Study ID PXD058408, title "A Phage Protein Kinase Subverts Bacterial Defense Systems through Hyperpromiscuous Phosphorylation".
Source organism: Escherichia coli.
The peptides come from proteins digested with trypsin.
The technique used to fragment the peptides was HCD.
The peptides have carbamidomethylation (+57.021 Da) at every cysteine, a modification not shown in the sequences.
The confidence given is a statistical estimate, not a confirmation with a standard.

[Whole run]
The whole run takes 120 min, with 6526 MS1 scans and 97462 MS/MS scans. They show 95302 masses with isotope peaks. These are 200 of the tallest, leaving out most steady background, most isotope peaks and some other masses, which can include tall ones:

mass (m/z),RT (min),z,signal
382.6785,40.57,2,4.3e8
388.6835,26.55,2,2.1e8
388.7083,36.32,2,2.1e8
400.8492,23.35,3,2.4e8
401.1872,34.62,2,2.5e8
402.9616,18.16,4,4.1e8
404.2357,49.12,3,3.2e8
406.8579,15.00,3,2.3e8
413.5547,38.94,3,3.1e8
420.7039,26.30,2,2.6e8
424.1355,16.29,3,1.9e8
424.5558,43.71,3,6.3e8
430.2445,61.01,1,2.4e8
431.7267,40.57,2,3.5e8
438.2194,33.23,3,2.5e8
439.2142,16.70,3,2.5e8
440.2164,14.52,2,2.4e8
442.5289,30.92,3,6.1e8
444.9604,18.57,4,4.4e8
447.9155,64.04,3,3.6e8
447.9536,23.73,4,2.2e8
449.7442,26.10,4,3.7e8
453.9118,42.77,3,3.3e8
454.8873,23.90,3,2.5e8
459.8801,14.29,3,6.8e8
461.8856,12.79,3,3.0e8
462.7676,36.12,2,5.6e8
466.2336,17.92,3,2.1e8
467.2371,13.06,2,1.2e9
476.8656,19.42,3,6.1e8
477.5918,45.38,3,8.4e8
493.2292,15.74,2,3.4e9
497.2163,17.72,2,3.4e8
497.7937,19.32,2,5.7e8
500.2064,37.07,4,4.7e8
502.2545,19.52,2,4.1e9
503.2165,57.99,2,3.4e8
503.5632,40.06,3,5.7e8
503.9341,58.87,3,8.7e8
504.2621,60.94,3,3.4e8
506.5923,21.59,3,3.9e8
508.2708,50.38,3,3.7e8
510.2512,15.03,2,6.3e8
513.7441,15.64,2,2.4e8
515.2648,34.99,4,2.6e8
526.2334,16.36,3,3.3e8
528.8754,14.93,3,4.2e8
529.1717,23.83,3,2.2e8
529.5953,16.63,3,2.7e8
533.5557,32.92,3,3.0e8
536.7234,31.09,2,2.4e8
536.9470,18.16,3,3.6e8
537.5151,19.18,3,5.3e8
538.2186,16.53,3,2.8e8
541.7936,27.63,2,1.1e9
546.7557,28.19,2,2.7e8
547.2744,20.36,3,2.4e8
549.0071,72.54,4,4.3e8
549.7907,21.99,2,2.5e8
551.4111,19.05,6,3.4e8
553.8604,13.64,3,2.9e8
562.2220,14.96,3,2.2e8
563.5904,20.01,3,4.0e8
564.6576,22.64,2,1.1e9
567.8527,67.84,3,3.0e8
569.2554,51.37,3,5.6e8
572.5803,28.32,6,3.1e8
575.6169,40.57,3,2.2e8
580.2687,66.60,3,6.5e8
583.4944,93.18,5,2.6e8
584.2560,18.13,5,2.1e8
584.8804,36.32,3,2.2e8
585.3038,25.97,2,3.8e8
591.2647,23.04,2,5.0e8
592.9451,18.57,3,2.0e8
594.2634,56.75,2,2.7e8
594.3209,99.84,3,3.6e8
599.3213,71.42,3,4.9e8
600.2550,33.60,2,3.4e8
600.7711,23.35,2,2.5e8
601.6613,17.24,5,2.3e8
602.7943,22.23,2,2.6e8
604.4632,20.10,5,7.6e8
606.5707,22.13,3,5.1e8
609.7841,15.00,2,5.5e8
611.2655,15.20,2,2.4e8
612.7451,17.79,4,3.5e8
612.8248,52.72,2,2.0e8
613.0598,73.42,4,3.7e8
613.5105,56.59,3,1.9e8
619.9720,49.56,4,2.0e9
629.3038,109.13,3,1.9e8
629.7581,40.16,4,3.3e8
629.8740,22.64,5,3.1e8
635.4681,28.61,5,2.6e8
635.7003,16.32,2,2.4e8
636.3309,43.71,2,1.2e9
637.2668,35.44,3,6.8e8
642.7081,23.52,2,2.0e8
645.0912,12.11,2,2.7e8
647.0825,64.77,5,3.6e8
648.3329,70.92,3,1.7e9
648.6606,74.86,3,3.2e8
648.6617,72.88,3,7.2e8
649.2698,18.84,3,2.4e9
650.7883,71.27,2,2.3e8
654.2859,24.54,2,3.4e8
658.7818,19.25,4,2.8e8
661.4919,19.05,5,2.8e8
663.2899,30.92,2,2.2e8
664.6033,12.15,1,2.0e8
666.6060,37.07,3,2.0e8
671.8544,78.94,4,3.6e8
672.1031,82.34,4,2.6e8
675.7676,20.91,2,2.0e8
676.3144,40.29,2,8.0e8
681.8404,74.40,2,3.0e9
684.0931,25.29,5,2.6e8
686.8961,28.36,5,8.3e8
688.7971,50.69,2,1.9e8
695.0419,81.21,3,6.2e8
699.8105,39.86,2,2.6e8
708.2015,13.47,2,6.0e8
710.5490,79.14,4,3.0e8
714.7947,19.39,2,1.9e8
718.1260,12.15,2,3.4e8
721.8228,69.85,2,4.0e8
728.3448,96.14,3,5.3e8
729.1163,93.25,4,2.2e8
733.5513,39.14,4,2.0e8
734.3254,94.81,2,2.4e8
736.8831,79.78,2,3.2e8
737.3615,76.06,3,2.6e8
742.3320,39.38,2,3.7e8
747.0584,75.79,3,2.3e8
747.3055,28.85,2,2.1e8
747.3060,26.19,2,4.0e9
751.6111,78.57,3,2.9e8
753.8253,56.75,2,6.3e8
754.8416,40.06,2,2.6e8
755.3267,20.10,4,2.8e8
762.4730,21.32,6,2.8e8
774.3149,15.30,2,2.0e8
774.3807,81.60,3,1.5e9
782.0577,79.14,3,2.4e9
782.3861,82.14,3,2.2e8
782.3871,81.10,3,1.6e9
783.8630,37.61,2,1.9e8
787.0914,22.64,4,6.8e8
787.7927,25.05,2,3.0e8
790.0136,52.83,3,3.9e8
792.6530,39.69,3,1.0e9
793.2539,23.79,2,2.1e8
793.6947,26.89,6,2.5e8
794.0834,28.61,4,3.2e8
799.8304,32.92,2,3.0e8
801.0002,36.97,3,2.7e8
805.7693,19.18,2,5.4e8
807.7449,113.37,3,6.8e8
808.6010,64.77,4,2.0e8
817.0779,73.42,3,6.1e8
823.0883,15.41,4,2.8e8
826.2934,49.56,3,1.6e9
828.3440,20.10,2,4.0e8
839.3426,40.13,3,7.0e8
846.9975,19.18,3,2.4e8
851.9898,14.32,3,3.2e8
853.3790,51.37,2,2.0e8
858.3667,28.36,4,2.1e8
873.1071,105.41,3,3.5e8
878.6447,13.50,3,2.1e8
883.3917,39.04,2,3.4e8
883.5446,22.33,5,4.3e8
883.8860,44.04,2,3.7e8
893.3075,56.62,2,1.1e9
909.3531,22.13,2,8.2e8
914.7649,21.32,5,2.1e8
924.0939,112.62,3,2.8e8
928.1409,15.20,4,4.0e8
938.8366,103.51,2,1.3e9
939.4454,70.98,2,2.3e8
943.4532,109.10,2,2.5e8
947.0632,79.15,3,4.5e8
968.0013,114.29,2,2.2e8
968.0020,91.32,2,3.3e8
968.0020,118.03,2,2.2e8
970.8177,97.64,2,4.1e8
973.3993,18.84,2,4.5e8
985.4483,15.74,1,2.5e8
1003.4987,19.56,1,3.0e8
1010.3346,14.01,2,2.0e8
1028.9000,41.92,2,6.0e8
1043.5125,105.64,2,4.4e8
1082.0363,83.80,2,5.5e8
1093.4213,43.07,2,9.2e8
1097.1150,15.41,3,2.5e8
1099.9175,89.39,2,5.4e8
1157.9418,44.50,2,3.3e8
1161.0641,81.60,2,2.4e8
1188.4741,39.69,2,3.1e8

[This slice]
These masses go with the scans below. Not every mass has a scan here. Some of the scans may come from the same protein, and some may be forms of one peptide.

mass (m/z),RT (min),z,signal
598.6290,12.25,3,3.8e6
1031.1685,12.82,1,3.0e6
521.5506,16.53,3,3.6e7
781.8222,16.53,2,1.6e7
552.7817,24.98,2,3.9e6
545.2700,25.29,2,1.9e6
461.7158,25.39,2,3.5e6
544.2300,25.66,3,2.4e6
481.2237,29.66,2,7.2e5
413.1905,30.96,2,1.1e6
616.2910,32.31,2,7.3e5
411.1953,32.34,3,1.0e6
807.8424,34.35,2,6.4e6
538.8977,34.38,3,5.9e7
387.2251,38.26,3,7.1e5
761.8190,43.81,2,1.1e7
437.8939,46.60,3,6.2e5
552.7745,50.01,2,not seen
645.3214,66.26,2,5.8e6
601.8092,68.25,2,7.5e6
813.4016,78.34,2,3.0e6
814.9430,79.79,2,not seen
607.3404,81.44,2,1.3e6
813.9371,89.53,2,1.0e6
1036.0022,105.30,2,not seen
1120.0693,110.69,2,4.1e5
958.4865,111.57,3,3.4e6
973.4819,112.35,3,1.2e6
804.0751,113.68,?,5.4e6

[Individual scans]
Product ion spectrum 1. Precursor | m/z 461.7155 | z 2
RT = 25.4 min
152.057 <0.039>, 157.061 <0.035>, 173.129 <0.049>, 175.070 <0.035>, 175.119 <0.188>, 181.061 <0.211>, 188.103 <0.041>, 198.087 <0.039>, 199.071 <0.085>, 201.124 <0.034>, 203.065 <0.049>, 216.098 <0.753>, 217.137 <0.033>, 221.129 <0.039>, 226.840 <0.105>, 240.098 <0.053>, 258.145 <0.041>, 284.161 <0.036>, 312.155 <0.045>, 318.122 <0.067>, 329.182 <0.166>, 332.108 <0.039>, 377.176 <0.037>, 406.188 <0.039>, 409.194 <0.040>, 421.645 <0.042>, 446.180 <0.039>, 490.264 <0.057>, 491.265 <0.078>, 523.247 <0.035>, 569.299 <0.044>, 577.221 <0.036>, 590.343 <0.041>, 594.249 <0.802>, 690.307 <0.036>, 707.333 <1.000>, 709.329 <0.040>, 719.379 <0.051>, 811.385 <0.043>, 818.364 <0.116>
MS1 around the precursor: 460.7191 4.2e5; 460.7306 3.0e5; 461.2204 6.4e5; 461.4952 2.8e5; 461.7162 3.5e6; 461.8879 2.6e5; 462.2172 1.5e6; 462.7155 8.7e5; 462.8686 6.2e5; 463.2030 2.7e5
Matched peaks: y1+ at 175.119; a2+ at 188.103; b2-H2O+ at 198.087; b2-NH3+ at 199.071; b2+ at 216.098; b3-NH3+ at 312.155; y2-NH3+ at 318.122; b3+ at 329.182; y3+ at 406.188; y4-NH3+ at 446.180; y5-NH3+ at 577.221; y5+ at 594.249; y6-NH3+ at 690.307; y6+ at 707.333; y7-NH3+ at 818.364
Ranked matches:
1) SQLMGACR | high, 99%
Protein: Ribosomal RNA large subunit methyltransferase I (rlmI, P75876)

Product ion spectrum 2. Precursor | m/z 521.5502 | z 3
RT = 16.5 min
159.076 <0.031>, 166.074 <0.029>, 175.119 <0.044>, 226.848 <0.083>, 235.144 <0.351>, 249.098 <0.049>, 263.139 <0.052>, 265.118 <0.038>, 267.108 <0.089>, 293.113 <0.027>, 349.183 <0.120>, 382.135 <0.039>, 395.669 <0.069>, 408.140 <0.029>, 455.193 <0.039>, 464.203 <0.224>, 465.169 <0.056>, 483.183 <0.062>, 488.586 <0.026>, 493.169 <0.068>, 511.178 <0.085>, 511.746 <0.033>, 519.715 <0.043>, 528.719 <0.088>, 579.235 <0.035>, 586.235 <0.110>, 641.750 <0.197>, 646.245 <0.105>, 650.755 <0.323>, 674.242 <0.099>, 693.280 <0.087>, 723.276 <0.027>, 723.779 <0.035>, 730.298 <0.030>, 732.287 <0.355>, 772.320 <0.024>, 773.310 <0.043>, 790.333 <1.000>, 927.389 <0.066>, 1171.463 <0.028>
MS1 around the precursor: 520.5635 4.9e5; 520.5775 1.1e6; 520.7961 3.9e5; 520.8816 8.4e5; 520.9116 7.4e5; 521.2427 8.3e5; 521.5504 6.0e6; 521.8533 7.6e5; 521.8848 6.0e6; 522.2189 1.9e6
Matched peaks: y1+ at 175.119; a2+ at 235.144; int(EH-H2O) at 249.098; b2+ at 263.139; int(YE-CO) at 265.118; int(EH) at 267.108; int(YE) at 293.113; y3+ at 349.183; int(DEH) at 382.135; y7++ at 395.669; int(YED) at 408.140; y8-H2O++ at 455.193; int(EDEH) at 511.178; y9-H2O++ at 519.715; y9++ at 528.719; y5+ at 579.235; y10++ at 586.235; y11-H2O++ at 641.750; y11++ at 650.755; y6+ at 693.280; y12-H2O++ at 723.276; y12-NH3++ at 723.779; y12++ at 732.287; y7-H2O+ at 772.320; b6+ at 773.310; y7+ at 790.333; y8+ at 927.389; y10+ at 1171.463
Ranked matches:
1) VYEDEHPNDDSSR | high, 99%
Protein: LPS-assembly protein LptD (lptD, Q8XA13)

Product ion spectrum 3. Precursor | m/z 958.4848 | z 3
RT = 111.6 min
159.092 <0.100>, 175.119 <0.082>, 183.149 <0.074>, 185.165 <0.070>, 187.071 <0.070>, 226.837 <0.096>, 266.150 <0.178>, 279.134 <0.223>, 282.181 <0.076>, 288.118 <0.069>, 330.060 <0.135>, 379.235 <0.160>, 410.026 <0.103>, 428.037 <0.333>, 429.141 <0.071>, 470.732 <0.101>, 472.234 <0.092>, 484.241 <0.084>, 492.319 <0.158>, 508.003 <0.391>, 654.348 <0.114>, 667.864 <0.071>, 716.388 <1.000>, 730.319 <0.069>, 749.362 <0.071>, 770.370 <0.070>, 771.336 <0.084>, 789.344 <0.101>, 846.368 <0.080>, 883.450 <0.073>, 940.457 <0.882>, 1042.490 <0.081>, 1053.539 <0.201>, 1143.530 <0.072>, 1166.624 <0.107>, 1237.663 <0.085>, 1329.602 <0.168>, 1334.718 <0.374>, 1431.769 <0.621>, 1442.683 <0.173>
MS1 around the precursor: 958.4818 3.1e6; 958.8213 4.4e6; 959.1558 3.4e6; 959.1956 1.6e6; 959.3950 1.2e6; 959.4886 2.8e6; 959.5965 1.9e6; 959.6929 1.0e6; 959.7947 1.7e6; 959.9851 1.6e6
Matched peaks: b2+ at 187.071; int(PPA) at 266.150; int(PAL) at 282.181; int(TGE) at 288.118; int(LPPA) at 379.235; b4-H2O+ at 429.141; y8++ at 470.732; y4+ at 472.234; int(PVTGE) at 484.241; int(PPALL) at 492.319; y12++ at 667.864; y13++ at 716.388; y6+ at 730.319; b7-H2O+ at 771.336; b7+ at 789.344; b8+ at 846.368; y8+ at 940.457; b10+ at 1042.490; y9+ at 1053.539; b11+ at 1143.530; y10+ at 1166.624; y11+ at 1237.663; b13+ at 1329.602; y12+ at 1334.718; y13+ at 1431.769; b14+ at 1442.683
Ranked matches:
1) EGMELTQGPVTGELPPALLPIEEHGMK | high, 99%
Protein: Ribosomal RNA large subunit methyltransferase I (rlmI, P75876)

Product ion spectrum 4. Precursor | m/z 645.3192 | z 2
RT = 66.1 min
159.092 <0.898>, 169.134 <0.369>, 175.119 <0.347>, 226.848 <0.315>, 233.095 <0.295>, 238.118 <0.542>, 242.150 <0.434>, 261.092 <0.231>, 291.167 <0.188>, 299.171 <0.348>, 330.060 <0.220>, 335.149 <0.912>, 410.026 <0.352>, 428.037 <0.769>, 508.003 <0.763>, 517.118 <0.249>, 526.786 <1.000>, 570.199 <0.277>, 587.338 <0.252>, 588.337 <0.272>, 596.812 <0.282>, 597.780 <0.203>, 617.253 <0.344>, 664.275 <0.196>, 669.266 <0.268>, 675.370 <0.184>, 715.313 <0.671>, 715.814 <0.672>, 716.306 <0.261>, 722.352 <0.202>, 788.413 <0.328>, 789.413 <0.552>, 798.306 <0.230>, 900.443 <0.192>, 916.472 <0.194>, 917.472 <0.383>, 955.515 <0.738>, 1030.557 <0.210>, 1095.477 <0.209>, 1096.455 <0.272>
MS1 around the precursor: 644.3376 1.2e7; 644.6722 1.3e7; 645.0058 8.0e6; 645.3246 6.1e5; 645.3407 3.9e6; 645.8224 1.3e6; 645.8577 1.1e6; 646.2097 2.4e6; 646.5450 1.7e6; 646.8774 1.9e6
Matched peaks: y1+ at 175.119; a2+ at 233.095; b2+ at 261.092; y5+ at 587.338; y7+ at 788.413; y8+ at 916.472
Ranked matches:
1) EMLQNSPMALR | fairly high, 90%
Protein: 1,4-dihydroxy-2-naphthoyl-CoA synthase (menB, P0ABU0)

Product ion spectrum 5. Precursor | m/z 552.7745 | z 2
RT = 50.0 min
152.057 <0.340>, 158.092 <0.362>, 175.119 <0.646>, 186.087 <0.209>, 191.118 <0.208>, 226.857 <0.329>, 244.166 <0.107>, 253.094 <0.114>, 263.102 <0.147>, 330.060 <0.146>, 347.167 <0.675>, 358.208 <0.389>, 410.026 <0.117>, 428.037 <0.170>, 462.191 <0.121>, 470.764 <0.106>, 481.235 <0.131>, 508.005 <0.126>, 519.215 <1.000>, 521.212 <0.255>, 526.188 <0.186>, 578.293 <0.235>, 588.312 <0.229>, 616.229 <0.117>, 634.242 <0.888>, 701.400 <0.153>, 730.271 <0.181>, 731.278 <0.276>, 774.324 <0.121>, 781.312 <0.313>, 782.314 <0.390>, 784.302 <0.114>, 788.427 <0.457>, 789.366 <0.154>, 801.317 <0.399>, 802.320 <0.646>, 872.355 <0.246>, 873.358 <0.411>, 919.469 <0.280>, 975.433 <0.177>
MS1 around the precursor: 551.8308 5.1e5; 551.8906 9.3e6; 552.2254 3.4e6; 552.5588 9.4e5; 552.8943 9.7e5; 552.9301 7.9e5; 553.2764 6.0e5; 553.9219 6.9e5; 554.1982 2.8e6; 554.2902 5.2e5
Matched peaks: a2+ at 158.092; y1+ at 175.119; b2+ at 186.087; y5+ at 588.312; y6+ at 701.400; y7+ at 788.427; y8+ at 919.469
Ranked matches:
1) NAMSIANVER | fairly high, 90%
Protein: Tellurite methyltransferase (tehB, P25397)

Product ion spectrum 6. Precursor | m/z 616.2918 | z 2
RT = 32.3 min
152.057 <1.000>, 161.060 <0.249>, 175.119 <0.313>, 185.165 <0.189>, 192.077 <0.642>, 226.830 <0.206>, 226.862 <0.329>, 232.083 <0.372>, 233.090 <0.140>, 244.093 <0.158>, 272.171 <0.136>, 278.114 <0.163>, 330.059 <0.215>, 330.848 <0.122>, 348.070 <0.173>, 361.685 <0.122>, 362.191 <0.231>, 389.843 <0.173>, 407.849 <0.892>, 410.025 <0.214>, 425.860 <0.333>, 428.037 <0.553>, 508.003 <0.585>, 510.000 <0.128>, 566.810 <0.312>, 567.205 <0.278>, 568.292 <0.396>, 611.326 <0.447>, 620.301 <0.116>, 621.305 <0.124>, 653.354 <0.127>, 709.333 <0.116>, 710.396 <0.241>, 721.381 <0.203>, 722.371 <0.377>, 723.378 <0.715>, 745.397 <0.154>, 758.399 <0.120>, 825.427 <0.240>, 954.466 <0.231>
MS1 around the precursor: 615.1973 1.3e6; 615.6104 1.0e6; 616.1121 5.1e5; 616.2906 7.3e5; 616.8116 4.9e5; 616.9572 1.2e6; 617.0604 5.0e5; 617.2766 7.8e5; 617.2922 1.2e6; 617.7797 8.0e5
Matched peaks: y1+ at 175.119; b2+ at 278.114; y5+ at 611.326; y6+ at 710.396; y7+ at 825.427; y8+ at 954.466
Ranked matches:
1) YNEDVGELHR | fairly high, 90%
Protein: Tellurite methyltransferase (tehB, P25397)

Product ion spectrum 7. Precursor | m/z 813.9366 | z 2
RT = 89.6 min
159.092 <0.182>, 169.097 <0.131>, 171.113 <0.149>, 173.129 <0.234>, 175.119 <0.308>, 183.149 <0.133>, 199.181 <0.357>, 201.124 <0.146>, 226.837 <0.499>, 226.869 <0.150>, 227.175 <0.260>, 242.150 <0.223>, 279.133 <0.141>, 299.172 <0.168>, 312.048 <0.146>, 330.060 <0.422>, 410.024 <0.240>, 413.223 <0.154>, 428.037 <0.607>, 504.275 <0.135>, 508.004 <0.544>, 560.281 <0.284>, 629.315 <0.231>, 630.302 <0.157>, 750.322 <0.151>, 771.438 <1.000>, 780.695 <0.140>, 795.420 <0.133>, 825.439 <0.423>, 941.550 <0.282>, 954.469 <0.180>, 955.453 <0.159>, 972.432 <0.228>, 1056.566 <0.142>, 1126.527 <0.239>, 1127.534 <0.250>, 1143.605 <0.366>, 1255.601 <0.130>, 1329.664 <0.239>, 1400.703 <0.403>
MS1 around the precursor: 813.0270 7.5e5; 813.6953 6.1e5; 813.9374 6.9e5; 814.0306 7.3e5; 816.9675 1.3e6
Matched peaks: y1+ at 175.119; a2+ at 199.181; b2+ at 227.175; int(IAG) at 242.150; y4+ at 504.275; y7+ at 771.438; y9+ at 941.550; y10+ at 1056.566; y11+ at 1143.605; y12-NH3+ at 1255.601; y13+ at 1329.664; y14+ at 1400.703
Ranked matches:
1) LIAGESDGLPGITIDR | high, 99%
Protein: Ribosomal RNA large subunit methyltransferase I (rlmI, P75876)

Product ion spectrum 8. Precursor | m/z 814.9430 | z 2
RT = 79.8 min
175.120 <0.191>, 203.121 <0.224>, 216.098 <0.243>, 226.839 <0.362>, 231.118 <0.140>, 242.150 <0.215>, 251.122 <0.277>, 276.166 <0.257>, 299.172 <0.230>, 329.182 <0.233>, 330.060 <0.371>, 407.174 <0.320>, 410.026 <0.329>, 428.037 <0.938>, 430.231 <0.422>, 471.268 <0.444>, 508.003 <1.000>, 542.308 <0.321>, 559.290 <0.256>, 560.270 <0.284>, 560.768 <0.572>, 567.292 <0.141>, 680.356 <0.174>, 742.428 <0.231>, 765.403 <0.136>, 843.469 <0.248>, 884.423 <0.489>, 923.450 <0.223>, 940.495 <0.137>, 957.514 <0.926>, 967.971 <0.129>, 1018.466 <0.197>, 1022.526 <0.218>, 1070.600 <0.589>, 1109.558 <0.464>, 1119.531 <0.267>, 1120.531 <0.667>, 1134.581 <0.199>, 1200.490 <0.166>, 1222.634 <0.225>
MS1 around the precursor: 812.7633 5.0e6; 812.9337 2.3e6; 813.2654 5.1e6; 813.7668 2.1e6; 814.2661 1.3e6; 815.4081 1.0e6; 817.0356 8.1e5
Matched peaks: y1+ at 175.120; a2+ at 203.121; b2+ at 231.118; int(TNL) at 329.182; y4+ at 471.268; y5+ at 542.308; b5+ at 559.290; y7+ at 742.428; y8+ at 843.469; y9-NH3+ at 940.495; y9+ at 957.514; y10+ at 1070.600
Ranked matches:
1) MVTNLINTSIAPAQR | high, 99%
Protein: UPF0352 protein YejL (yejL, P0AD26)

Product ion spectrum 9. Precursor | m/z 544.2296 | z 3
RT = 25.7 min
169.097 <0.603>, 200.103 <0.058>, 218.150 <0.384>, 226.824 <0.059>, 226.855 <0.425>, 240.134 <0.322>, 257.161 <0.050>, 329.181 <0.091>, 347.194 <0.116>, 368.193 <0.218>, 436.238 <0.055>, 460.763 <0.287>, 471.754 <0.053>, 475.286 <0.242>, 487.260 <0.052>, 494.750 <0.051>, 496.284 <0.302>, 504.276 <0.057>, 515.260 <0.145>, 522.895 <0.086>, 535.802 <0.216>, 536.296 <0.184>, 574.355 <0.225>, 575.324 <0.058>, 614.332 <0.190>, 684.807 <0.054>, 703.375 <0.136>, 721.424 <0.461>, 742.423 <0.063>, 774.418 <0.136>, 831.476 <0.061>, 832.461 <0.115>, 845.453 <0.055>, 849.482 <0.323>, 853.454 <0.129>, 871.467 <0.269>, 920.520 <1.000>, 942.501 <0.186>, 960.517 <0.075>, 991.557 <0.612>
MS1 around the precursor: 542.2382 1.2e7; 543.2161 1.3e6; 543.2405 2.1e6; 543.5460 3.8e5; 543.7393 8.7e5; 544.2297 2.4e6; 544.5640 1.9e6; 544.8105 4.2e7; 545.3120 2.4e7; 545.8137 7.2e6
Matched peaks: precursor-CH4SO+++ at 522.895; y11++ at 684.807
Ranked matches:
1) DM[+15.9949]HEEYADKDSFK | low, 60%

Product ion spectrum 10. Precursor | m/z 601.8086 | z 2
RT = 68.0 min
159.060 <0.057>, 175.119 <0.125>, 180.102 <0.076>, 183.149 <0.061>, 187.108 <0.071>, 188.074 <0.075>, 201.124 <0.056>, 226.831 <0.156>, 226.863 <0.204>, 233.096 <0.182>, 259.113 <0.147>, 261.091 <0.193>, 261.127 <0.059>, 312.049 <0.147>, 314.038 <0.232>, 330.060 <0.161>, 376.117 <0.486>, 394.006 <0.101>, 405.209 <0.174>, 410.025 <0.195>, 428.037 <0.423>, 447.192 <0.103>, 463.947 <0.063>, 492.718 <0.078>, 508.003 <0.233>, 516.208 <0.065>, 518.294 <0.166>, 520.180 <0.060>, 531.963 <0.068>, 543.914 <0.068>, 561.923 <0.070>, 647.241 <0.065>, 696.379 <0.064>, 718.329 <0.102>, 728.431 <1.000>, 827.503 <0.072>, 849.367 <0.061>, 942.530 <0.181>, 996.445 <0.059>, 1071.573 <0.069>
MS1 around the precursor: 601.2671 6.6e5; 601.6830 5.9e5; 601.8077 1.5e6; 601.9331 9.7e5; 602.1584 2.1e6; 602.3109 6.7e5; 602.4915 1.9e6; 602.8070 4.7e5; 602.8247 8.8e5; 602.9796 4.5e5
Matched peaks: a2+ at 233.096; b2+ at 261.091; b3+ at 376.117; y5+ at 405.209; y6+ at 518.294; y8+ at 728.431; y9+ at 827.503; y10+ at 942.530; y11+ at 1071.573
Ranked matches:
1) MEDVPIIGGGSK | high, 99%

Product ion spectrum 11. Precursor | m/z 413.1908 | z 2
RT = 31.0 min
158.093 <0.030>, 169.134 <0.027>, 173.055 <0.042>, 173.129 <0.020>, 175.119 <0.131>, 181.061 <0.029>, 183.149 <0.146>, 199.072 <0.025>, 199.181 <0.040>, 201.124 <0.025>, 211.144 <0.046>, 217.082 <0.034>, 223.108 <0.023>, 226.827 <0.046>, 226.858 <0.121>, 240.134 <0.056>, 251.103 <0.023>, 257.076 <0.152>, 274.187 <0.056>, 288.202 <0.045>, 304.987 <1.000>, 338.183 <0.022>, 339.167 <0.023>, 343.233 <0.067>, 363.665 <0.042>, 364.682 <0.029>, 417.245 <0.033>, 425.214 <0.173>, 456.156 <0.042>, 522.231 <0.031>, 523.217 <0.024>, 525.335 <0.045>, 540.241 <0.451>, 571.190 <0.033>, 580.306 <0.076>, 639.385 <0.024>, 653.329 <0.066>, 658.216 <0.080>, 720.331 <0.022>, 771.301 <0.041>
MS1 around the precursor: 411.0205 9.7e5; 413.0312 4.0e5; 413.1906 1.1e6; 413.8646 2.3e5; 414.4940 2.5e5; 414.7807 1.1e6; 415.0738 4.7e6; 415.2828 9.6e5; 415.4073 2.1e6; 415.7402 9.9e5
Matched peaks: y1-NH3+ at 158.093; b2+ at 173.055; y1+ at 175.119; y2+ at 338.183; y3+ at 425.214; y4-H2O+ at 522.231; y4-NH3+ at 523.217; y4+ at 540.241; y5+ at 653.329
Ranked matches:
1) DGLDSYR | high, 99%
Protein: Ribosomal RNA large subunit methyltransferase I (rlmI, P75876)

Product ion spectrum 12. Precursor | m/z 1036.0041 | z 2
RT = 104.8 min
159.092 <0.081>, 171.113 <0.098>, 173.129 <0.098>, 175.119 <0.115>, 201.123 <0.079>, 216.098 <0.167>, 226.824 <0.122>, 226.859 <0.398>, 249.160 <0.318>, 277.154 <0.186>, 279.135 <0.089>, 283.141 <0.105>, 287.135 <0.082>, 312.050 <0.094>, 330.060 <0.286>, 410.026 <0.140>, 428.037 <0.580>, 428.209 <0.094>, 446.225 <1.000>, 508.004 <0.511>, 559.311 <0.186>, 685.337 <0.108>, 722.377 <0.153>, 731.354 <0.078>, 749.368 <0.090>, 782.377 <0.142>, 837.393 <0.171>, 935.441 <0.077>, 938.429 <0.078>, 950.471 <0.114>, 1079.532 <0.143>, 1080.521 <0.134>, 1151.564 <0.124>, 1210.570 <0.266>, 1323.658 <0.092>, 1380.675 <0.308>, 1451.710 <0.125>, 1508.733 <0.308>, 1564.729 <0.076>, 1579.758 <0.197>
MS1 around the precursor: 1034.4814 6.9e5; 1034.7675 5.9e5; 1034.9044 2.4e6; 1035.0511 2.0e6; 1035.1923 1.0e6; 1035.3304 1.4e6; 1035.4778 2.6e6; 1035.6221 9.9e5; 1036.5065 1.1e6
Matched peaks: int(GL) at 171.113; int(LS-CO) at 173.129; int(LS) at 201.123; int(SQ) at 216.098; a2+ at 249.160; b2+ at 277.154; int(SQA) at 287.135; y4-H2O+ at 428.209; y4+ at 446.225; y5+ at 559.311; y6+ at 722.377; y7+ at 837.393; y8+ at 950.471; y9+ at 1079.532; y10+ at 1210.570; y11+ at 1323.658; y12+ at 1380.675; y13+ at 1451.710; y14+ at 1508.733; y15+ at 1579.758
Ranked matches:
1) YLSQAGAGLMELDYLPSDK | high, 99%
Protein: LPS-assembly protein LptD (lptD, Q8XA13)

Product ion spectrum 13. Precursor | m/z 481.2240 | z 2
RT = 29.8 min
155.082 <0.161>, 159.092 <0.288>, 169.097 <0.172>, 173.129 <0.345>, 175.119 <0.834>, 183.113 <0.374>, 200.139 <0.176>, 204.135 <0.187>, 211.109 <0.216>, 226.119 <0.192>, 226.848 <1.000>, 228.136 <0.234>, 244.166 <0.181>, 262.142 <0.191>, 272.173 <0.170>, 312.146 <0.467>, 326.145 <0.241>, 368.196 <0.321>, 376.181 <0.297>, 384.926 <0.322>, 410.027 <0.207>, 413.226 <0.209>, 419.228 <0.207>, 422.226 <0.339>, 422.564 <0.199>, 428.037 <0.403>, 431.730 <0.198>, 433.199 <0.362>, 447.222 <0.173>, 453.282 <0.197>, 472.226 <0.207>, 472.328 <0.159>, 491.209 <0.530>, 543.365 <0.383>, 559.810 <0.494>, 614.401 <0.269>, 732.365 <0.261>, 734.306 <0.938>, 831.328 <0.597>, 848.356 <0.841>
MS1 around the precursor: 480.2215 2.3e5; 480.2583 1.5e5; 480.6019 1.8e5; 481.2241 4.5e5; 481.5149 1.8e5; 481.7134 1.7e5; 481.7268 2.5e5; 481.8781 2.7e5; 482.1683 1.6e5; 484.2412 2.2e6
Matched peaks: Imm-W at 159.092; a2+ at 200.139; b2-NH3+ at 211.109; b2+ at 228.136; y2+ at 262.142; y3+ at 376.181; precursor-H2O++ at 472.226; y4+ at 491.209; y6+ at 734.306; y7-NH3+ at 831.328; y7+ at 848.356
Ranked matches:
1) LNGWDNDK | high, 99%
Protein: LPS-assembly protein LptD (lptD, Q8XA13)

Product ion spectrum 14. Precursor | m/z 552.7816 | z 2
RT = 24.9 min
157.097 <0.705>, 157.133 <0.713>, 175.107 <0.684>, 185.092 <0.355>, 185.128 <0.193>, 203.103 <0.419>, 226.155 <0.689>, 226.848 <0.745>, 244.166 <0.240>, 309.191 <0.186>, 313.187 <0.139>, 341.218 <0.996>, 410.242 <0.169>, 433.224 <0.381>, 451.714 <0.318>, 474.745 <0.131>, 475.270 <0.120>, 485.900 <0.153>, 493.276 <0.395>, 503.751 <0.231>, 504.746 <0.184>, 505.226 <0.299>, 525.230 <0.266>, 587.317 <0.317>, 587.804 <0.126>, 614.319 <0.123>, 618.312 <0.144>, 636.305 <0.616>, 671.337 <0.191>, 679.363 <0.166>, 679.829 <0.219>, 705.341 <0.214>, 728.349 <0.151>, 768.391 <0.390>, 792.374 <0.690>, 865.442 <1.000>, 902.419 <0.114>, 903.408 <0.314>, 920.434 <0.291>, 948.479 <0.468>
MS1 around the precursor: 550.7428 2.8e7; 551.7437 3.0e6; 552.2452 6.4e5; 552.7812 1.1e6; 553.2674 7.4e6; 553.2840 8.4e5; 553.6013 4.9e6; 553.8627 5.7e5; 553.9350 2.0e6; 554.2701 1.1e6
Matched peaks: a2+ at 157.133; b2+ at 185.128; b3+ at 313.187; y8-H2O++ at 451.714; y4+ at 505.226; y5+ at 618.312; y6+ at 705.341; y7+ at 792.374; y8-H2O+ at 902.419; y8-NH3+ at 903.408; y8+ at 920.434
Ranked matches:
1) ALQSSINEDK | high, 99%
Protein: UPF0352 protein YejL (yejL, P0AD26)

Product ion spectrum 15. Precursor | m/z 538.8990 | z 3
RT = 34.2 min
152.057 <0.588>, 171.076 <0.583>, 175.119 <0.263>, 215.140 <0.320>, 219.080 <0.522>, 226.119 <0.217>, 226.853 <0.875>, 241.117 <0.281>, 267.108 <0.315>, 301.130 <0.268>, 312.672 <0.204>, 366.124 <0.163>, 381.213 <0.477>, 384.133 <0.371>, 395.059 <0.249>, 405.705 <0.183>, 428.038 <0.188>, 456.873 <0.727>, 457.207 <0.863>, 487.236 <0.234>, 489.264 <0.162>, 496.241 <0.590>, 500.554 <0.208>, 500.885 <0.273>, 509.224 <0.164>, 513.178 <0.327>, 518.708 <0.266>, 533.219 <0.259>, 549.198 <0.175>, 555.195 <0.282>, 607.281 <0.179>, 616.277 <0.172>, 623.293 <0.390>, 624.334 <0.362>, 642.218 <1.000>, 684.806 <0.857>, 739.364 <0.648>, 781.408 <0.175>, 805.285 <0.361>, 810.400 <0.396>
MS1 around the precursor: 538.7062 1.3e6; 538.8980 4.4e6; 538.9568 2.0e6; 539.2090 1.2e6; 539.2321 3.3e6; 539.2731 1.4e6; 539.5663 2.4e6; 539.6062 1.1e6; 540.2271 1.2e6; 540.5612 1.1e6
Matched peaks: a2+ at 219.080; int(HE) at 267.108; y5++ at 312.672; b3-H2O+ at 366.124; y3+ at 381.213; b3+ at 384.133; y7++ at 405.705; y11+++ at 456.873; y11+++ isotope at 457.207; y8++ at 487.236; y4+ at 496.241; y12+++ at 500.554; y12+++ isotope at 500.885; b4+ at 513.178; precursor-NH3+++ at 533.219; y10-H2O++ at 607.281; y10++ at 616.277; y5+ at 624.334; b5+ at 642.218; y11++ at 684.806; y6+ at 739.364; b6+ at 805.285; y7+ at 810.400
Ranked matches:
1) DMHEEYADKDSFK | high, 99%

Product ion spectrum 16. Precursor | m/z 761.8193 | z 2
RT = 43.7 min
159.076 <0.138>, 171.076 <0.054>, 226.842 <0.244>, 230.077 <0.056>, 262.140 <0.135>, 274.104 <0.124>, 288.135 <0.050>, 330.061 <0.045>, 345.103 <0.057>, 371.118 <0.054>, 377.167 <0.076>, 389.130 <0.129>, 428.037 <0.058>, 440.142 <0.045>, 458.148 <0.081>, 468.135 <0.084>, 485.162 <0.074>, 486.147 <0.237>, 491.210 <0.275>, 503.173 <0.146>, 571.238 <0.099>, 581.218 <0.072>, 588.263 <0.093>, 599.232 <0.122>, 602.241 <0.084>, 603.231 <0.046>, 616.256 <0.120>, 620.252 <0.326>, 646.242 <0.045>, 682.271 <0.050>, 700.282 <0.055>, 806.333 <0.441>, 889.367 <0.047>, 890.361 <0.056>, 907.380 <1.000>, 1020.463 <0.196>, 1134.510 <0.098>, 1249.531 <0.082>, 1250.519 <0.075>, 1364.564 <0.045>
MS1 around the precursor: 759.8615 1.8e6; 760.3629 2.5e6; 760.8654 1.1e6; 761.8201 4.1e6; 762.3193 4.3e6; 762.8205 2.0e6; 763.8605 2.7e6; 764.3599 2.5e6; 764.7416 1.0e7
Matched peaks: b2+ at 159.076; int(DN) at 230.077; y2+ at 262.140; b3+ at 274.104; int(TW) at 288.135; int(DDN) at 345.103; b4-H2O+ at 371.118; y3+ at 377.167; b4+ at 389.130; b5-H2O+ at 485.162; b5-NH3+ at 486.147; y4+ at 491.210; b5+ at 503.173; a6+ at 588.263; b6-NH3+ at 599.232; y5-H2O+ at 602.241; y5-NH3+ at 603.231; b6+ at 616.256; y5+ at 620.252; b7-NH3+ at 700.282; y6+ at 806.333; y7-H2O+ at 889.367; y7-NH3+ at 890.361; y7+ at 907.380; y8+ at 1020.463; y9+ at 1134.510; y10+ at 1249.531; y11+ at 1364.564
Ranked matches:
1) TGDDNITWENDDK | high, 99%
Protein: LPS-assembly protein LptD (lptD, Q8XA13)

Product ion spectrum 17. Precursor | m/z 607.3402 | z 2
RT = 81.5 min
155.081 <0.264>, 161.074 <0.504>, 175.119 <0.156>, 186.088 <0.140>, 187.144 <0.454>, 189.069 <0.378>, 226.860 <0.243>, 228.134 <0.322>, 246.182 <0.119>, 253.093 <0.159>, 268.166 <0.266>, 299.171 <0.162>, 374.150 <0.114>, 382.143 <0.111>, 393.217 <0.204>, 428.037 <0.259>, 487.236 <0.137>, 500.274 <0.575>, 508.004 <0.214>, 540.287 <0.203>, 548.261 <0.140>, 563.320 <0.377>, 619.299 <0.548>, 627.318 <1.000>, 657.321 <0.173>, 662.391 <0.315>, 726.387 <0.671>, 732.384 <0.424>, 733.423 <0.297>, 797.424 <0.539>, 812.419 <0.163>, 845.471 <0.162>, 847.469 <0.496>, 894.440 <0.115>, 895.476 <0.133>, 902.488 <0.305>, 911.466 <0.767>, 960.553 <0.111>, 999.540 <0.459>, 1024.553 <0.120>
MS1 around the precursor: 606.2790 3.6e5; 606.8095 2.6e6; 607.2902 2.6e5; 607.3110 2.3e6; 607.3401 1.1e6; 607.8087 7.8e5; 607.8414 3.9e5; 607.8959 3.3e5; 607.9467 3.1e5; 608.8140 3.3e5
Matched peaks: y1+ at 175.119; a2+ at 187.144; int(IPG) at 268.166; int(IAN) at 299.171; int(NMQ) at 374.150; y9++ at 500.274; y4+ at 548.261; y5+ at 619.299; y6+ at 732.384; y7+ at 845.471; y8+ at 902.488; y9+ at 999.540
Ranked matches:
1) TIPGLIANMQR | high, 99%
Protein: Tellurite methyltransferase (tehB, P25397)
Probable co-eluting peptide: GMINAVSFM[+15.9949]VK [z=2] - b2+ at 189.069; y2+ at 246.182; y3+ at 393.217; b5+ at 487.236; y4+ at 540.287; y5+ at 627.318; y6+ at 726.387; y7+ at 797.424; y8+ at 911.466; y9+ at 1024.553

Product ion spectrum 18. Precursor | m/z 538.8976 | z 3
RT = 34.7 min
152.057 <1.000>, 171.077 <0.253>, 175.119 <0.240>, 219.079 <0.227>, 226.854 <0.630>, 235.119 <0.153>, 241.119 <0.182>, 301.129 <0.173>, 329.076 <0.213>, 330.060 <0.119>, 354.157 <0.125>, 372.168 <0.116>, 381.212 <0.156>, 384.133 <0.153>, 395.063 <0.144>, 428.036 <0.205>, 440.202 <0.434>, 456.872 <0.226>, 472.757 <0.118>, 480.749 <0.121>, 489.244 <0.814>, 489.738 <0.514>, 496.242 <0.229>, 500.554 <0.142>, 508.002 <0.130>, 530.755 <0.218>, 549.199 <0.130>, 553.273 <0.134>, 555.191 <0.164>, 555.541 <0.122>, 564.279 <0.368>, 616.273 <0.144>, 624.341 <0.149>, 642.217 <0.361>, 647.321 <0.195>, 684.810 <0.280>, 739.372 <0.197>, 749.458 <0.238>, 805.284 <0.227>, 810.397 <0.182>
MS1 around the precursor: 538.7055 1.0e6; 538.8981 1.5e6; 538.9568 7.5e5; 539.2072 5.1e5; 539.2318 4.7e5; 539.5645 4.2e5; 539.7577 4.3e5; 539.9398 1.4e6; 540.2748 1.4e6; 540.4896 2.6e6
Same precursor as scan 15. Shared peaks include that scan's y4+, y5+, y6+, y7+, y10++, y11++, y11+++ and y12+++.
Matched peaks: a2+ at 219.079; y3+ at 381.212; b3+ at 384.133; y11+++ at 456.872; y4+ at 496.242; y12+++ at 500.554; y10++ at 616.273; y5+ at 624.341; b5+ at 642.217; y11++ at 684.810; y6+ at 739.372; b6+ at 805.284; y7+ at 810.397
Ranked matches:
1) DMHEEYADKDSFK | high, 99%

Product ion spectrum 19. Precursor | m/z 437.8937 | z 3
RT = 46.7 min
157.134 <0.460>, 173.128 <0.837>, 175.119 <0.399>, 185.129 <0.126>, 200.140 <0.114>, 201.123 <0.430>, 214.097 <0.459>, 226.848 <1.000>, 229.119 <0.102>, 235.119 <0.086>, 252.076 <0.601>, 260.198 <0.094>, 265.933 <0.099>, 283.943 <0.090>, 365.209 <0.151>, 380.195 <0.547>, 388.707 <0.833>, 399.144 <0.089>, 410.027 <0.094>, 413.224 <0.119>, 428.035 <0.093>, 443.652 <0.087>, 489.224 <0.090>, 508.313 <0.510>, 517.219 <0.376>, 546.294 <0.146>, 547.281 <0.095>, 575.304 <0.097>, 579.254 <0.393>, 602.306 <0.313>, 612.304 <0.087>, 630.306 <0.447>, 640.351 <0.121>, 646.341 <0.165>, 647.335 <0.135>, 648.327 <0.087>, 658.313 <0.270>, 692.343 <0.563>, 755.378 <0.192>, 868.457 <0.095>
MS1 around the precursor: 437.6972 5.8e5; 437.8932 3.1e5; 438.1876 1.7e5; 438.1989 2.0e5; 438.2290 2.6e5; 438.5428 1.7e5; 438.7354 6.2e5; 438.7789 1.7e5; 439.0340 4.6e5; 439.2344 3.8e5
Matched peaks: a2+ at 173.128; y1+ at 175.119; b2+ at 201.123; y3+ at 413.224; y5+ at 640.351; y6+ at 755.378; y7+ at 868.457
Ranked matches:
1) SIENLDNLHTR | high, 99%
Protein: Tellurite methyltransferase (tehB, P25397)

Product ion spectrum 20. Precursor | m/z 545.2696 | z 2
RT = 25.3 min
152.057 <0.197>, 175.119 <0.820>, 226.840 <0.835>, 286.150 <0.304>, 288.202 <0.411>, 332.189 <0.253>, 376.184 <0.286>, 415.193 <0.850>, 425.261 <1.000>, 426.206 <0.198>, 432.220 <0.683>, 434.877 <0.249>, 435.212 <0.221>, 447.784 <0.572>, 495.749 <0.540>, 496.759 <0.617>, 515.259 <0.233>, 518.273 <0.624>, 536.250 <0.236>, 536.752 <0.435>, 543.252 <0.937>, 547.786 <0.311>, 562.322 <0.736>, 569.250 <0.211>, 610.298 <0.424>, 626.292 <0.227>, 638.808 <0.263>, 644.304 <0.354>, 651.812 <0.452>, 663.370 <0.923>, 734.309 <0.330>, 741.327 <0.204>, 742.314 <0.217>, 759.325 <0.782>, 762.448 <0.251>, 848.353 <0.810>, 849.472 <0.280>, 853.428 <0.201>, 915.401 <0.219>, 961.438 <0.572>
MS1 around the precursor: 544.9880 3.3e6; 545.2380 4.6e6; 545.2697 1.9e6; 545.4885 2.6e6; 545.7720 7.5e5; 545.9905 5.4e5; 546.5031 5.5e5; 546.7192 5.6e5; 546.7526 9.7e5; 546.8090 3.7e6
Compared with scan 13, this peptide measures about 128.09 Da heavier. Recurring here: scan 13's y3+, y6+ and y7+.
Matched peaks: y3+ at 376.184; precursor-NH3++ at 536.752; y6+ at 734.309; y7+ at 848.353; y8+ at 961.438
Ranked matches:
1) KLNGWDNDK | fairly high, 90%
Protein: LPS-assembly protein LptD (lptD, Q8XA13)

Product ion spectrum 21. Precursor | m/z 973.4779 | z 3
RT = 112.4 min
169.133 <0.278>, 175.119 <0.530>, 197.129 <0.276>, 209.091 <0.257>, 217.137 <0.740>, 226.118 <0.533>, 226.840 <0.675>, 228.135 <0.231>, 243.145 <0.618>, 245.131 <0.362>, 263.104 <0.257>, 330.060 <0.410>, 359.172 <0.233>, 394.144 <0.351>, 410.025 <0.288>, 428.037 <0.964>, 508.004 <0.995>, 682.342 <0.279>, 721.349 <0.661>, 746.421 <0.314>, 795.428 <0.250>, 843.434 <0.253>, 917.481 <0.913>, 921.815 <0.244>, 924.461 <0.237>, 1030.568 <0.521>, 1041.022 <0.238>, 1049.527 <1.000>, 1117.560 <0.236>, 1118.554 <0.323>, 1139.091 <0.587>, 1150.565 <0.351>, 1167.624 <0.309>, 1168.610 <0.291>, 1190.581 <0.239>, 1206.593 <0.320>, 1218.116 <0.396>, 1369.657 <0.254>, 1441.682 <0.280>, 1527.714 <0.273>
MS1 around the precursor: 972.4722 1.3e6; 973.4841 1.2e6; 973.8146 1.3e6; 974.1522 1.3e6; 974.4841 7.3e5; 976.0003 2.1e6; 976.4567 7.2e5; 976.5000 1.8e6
Matched peaks: y1+ at 175.119; b2+ at 263.104; b3+ at 394.144; y25+++ at 924.461; y19-NH3++ at 1041.022; y19++ at 1049.527; y22++ at 1206.593
Ranked matches:
1) FDMIISNPPFHDGMQTSLDAAQTLIR | low, 60%
Protein: Ribosomal RNA small subunit methyltransferase C (rsmC, Q8X510), if the peptide is right

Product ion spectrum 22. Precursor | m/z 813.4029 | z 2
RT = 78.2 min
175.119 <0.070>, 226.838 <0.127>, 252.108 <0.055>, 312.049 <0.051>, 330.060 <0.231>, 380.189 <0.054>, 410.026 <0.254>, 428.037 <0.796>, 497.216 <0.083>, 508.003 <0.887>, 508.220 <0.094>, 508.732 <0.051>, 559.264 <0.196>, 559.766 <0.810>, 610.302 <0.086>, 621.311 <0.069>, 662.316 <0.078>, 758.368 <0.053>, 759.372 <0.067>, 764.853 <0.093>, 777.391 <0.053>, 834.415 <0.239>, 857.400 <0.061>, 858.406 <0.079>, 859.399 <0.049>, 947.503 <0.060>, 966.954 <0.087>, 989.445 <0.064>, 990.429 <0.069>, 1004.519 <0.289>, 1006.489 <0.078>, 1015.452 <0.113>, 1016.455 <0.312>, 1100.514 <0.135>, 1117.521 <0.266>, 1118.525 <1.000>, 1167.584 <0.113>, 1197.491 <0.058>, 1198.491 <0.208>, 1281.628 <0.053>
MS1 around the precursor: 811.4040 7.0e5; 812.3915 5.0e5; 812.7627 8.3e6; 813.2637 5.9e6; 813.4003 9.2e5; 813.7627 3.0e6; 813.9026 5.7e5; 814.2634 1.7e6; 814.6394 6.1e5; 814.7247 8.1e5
Matched peaks: y1+ at 175.119; y6+ at 777.391; y7+ at 834.415; y8+ at 947.503; y9+ at 1004.519; y10+ at 1167.584; y11+ at 1281.628
Ranked matches:
1) GLSSNYGLGTQEMLR | fairly high, 90%
Protein: LPS-assembly protein LptD (lptD, Q8XA13)

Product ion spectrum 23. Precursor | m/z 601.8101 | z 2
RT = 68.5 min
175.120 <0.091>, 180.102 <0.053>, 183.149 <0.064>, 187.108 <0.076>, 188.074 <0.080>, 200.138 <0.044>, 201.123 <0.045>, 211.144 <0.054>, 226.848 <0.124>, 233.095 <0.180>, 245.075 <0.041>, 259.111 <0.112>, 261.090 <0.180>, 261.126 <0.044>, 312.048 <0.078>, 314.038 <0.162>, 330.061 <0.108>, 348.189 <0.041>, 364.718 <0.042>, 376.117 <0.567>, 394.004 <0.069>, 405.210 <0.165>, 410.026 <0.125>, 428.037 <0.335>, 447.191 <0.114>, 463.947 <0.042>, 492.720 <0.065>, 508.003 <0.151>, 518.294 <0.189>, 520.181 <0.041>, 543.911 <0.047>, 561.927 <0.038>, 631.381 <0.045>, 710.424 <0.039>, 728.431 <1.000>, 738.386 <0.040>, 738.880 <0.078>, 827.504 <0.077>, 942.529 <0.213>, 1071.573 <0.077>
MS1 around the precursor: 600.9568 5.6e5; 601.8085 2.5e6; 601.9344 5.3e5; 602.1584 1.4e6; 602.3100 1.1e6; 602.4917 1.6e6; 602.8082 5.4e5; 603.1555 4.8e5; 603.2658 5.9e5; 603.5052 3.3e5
The same precursor as scan 10. The peaks in common include that scan's b2+, b3+, y5+, y6+, y8+, y9+, y10+ and y11+.
Matched peaks: int(PI-CO) at 183.149; int(PI) at 211.144; a2+ at 233.095; b2+ at 261.090; y4+ at 348.189; y8++ at 364.718; b3+ at 376.117; y5+ at 405.210; y6+ at 518.294; y7+ at 631.381; y8-H2O+ at 710.424; y8+ at 728.431; y9+ at 827.504; y10+ at 942.529; y11+ at 1071.573
Ranked matches:
1) MEDVPIIGGGSK | high, 99%

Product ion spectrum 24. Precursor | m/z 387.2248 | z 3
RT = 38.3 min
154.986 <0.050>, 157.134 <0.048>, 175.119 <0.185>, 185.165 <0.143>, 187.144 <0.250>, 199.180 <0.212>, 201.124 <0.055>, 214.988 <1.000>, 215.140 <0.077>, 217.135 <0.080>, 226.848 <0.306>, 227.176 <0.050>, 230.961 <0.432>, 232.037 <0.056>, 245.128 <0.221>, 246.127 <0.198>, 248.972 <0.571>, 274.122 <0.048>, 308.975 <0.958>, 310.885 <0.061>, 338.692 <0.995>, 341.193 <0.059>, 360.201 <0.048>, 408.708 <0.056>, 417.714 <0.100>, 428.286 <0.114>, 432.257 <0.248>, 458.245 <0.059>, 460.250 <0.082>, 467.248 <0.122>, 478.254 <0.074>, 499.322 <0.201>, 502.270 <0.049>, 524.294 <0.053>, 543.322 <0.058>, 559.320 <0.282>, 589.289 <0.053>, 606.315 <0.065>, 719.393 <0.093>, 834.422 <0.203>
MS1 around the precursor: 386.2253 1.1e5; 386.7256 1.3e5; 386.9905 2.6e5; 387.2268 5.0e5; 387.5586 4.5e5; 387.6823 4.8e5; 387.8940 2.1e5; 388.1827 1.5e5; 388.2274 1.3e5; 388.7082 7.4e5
Matched peaks: a2+ at 199.180; b2+ at 227.176; y3+ at 341.193; y6++ at 360.201; y7-H2O++ at 408.708; y7++ at 417.714; y8-H2O++ at 458.245; y8++ at 467.248; y4+ at 478.254; y5-NH3+ at 589.289; y5+ at 606.315; y6+ at 719.393; y7+ at 834.422
Ranked matches:
1) LLVDIQHGHK | fairly high, 90%
Protein: Ribosomal RNA large subunit methyltransferase I (rlmI, P75876)

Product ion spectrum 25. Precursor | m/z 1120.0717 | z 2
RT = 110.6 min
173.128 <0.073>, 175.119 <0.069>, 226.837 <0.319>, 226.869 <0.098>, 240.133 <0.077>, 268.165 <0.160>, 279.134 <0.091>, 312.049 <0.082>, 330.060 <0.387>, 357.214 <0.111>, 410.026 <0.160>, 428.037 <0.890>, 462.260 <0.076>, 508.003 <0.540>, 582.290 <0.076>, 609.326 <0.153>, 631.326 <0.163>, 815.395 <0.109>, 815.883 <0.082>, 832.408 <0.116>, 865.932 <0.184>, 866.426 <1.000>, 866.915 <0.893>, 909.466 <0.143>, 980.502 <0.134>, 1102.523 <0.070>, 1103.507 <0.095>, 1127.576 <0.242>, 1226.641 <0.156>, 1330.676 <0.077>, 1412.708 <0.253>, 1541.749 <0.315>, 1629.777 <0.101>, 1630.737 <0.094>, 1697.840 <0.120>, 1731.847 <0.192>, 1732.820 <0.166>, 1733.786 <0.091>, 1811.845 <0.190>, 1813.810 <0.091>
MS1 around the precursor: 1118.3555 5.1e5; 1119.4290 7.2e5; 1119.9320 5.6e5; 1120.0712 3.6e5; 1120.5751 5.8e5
Matched peaks: b3-H2O+ at 268.165; b4+ at 357.214; y4+ at 462.260; b7-NH3+ at 582.290; y5+ at 609.326; y8+ at 909.466; y9+ at 980.502; y10+ at 1127.576; y11+ at 1226.641; b14+ at 1330.676; y13+ at 1412.708; y14+ at 1541.749; y16+ at 1697.840
Ranked matches:
1) ATLAANGVEGEVFASNVFSEVK | fairly high, 90%
Protein: Ribosomal RNA small subunit methyltransferase C (rsmC, Q8X510)

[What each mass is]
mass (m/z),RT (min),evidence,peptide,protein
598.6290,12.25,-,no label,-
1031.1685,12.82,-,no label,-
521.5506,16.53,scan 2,VYEDEHPNDDSSR,lptD
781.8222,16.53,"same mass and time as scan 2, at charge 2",VYEDEHPNDDSSR,lptD
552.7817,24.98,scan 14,ALQSSINEDK,yejL
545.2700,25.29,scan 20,KLNGWDNDK,lptD
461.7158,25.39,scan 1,SQLMGACR,rlmI
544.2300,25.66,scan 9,DM[+15.9949]HEEYADKDSFK (uncertain),-
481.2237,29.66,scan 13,LNGWDNDK,lptD
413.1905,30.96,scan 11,DGLDSYR,rlmI
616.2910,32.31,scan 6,YNEDVGELHR,tehB
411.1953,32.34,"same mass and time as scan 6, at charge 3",YNEDVGELHR,tehB
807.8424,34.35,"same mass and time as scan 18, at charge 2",DMHEEYADKDSFK,-
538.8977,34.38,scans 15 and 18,DMHEEYADKDSFK,-
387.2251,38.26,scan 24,LLVDIQHGHK,rlmI
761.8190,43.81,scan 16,TGDDNITWENDDK,lptD
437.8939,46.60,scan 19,SIENLDNLHTR,tehB
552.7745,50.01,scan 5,NAMSIANVER,tehB
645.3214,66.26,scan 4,EMLQNSPMALR,menB
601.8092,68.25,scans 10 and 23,MEDVPIIGGGSK,-
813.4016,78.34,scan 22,GLSSNYGLGTQEMLR,lptD
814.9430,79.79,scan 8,MVTNLINTSIAPAQR,yejL
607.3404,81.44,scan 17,TIPGLIANMQR,tehB
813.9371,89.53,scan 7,LIAGESDGLPGITIDR,rlmI
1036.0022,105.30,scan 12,YLSQAGAGLMELDYLPSDK,lptD
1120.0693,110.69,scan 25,ATLAANGVEGEVFASNVFSEVK,rsmC
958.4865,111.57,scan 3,EGMELTQGPVTGELPPALLPIEEHGMK,rlmI
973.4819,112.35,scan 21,FDMIISNPPFHDGMQTSLDAAQTLIR (uncertain),"rsmC, if the peptide is right"
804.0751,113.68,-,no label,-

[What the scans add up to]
- Scans 1, 3, 7, 11 and 24: 5 peptides of Ribosomal RNA large subunit methyltransferase I (rlmI, P75876). These scans cover residues 97-119, 165-201 and 309-316 of its 396 residues.
- Scans 2, 12, 13, 16, 20 and 22: 6 peptides of LPS-assembly protein LptD (lptD, Q8XA13). These scans cover residues 278-309, 590-602, 735-743 and 760-774 of its 784 residues.
- Scans 5, 6, 17 and 19: 4 peptides of Tellurite methyltransferase (tehB, P25397). These scans cover residues 61-70, 73-83, 112-122 and 168-177 of its 197 residues.
- Scans 8 and 14: 2 peptides of UPF0352 protein YejL (yejL, P0AD26). These scans cover residues 40-54 and 64-73 of its 75 residues.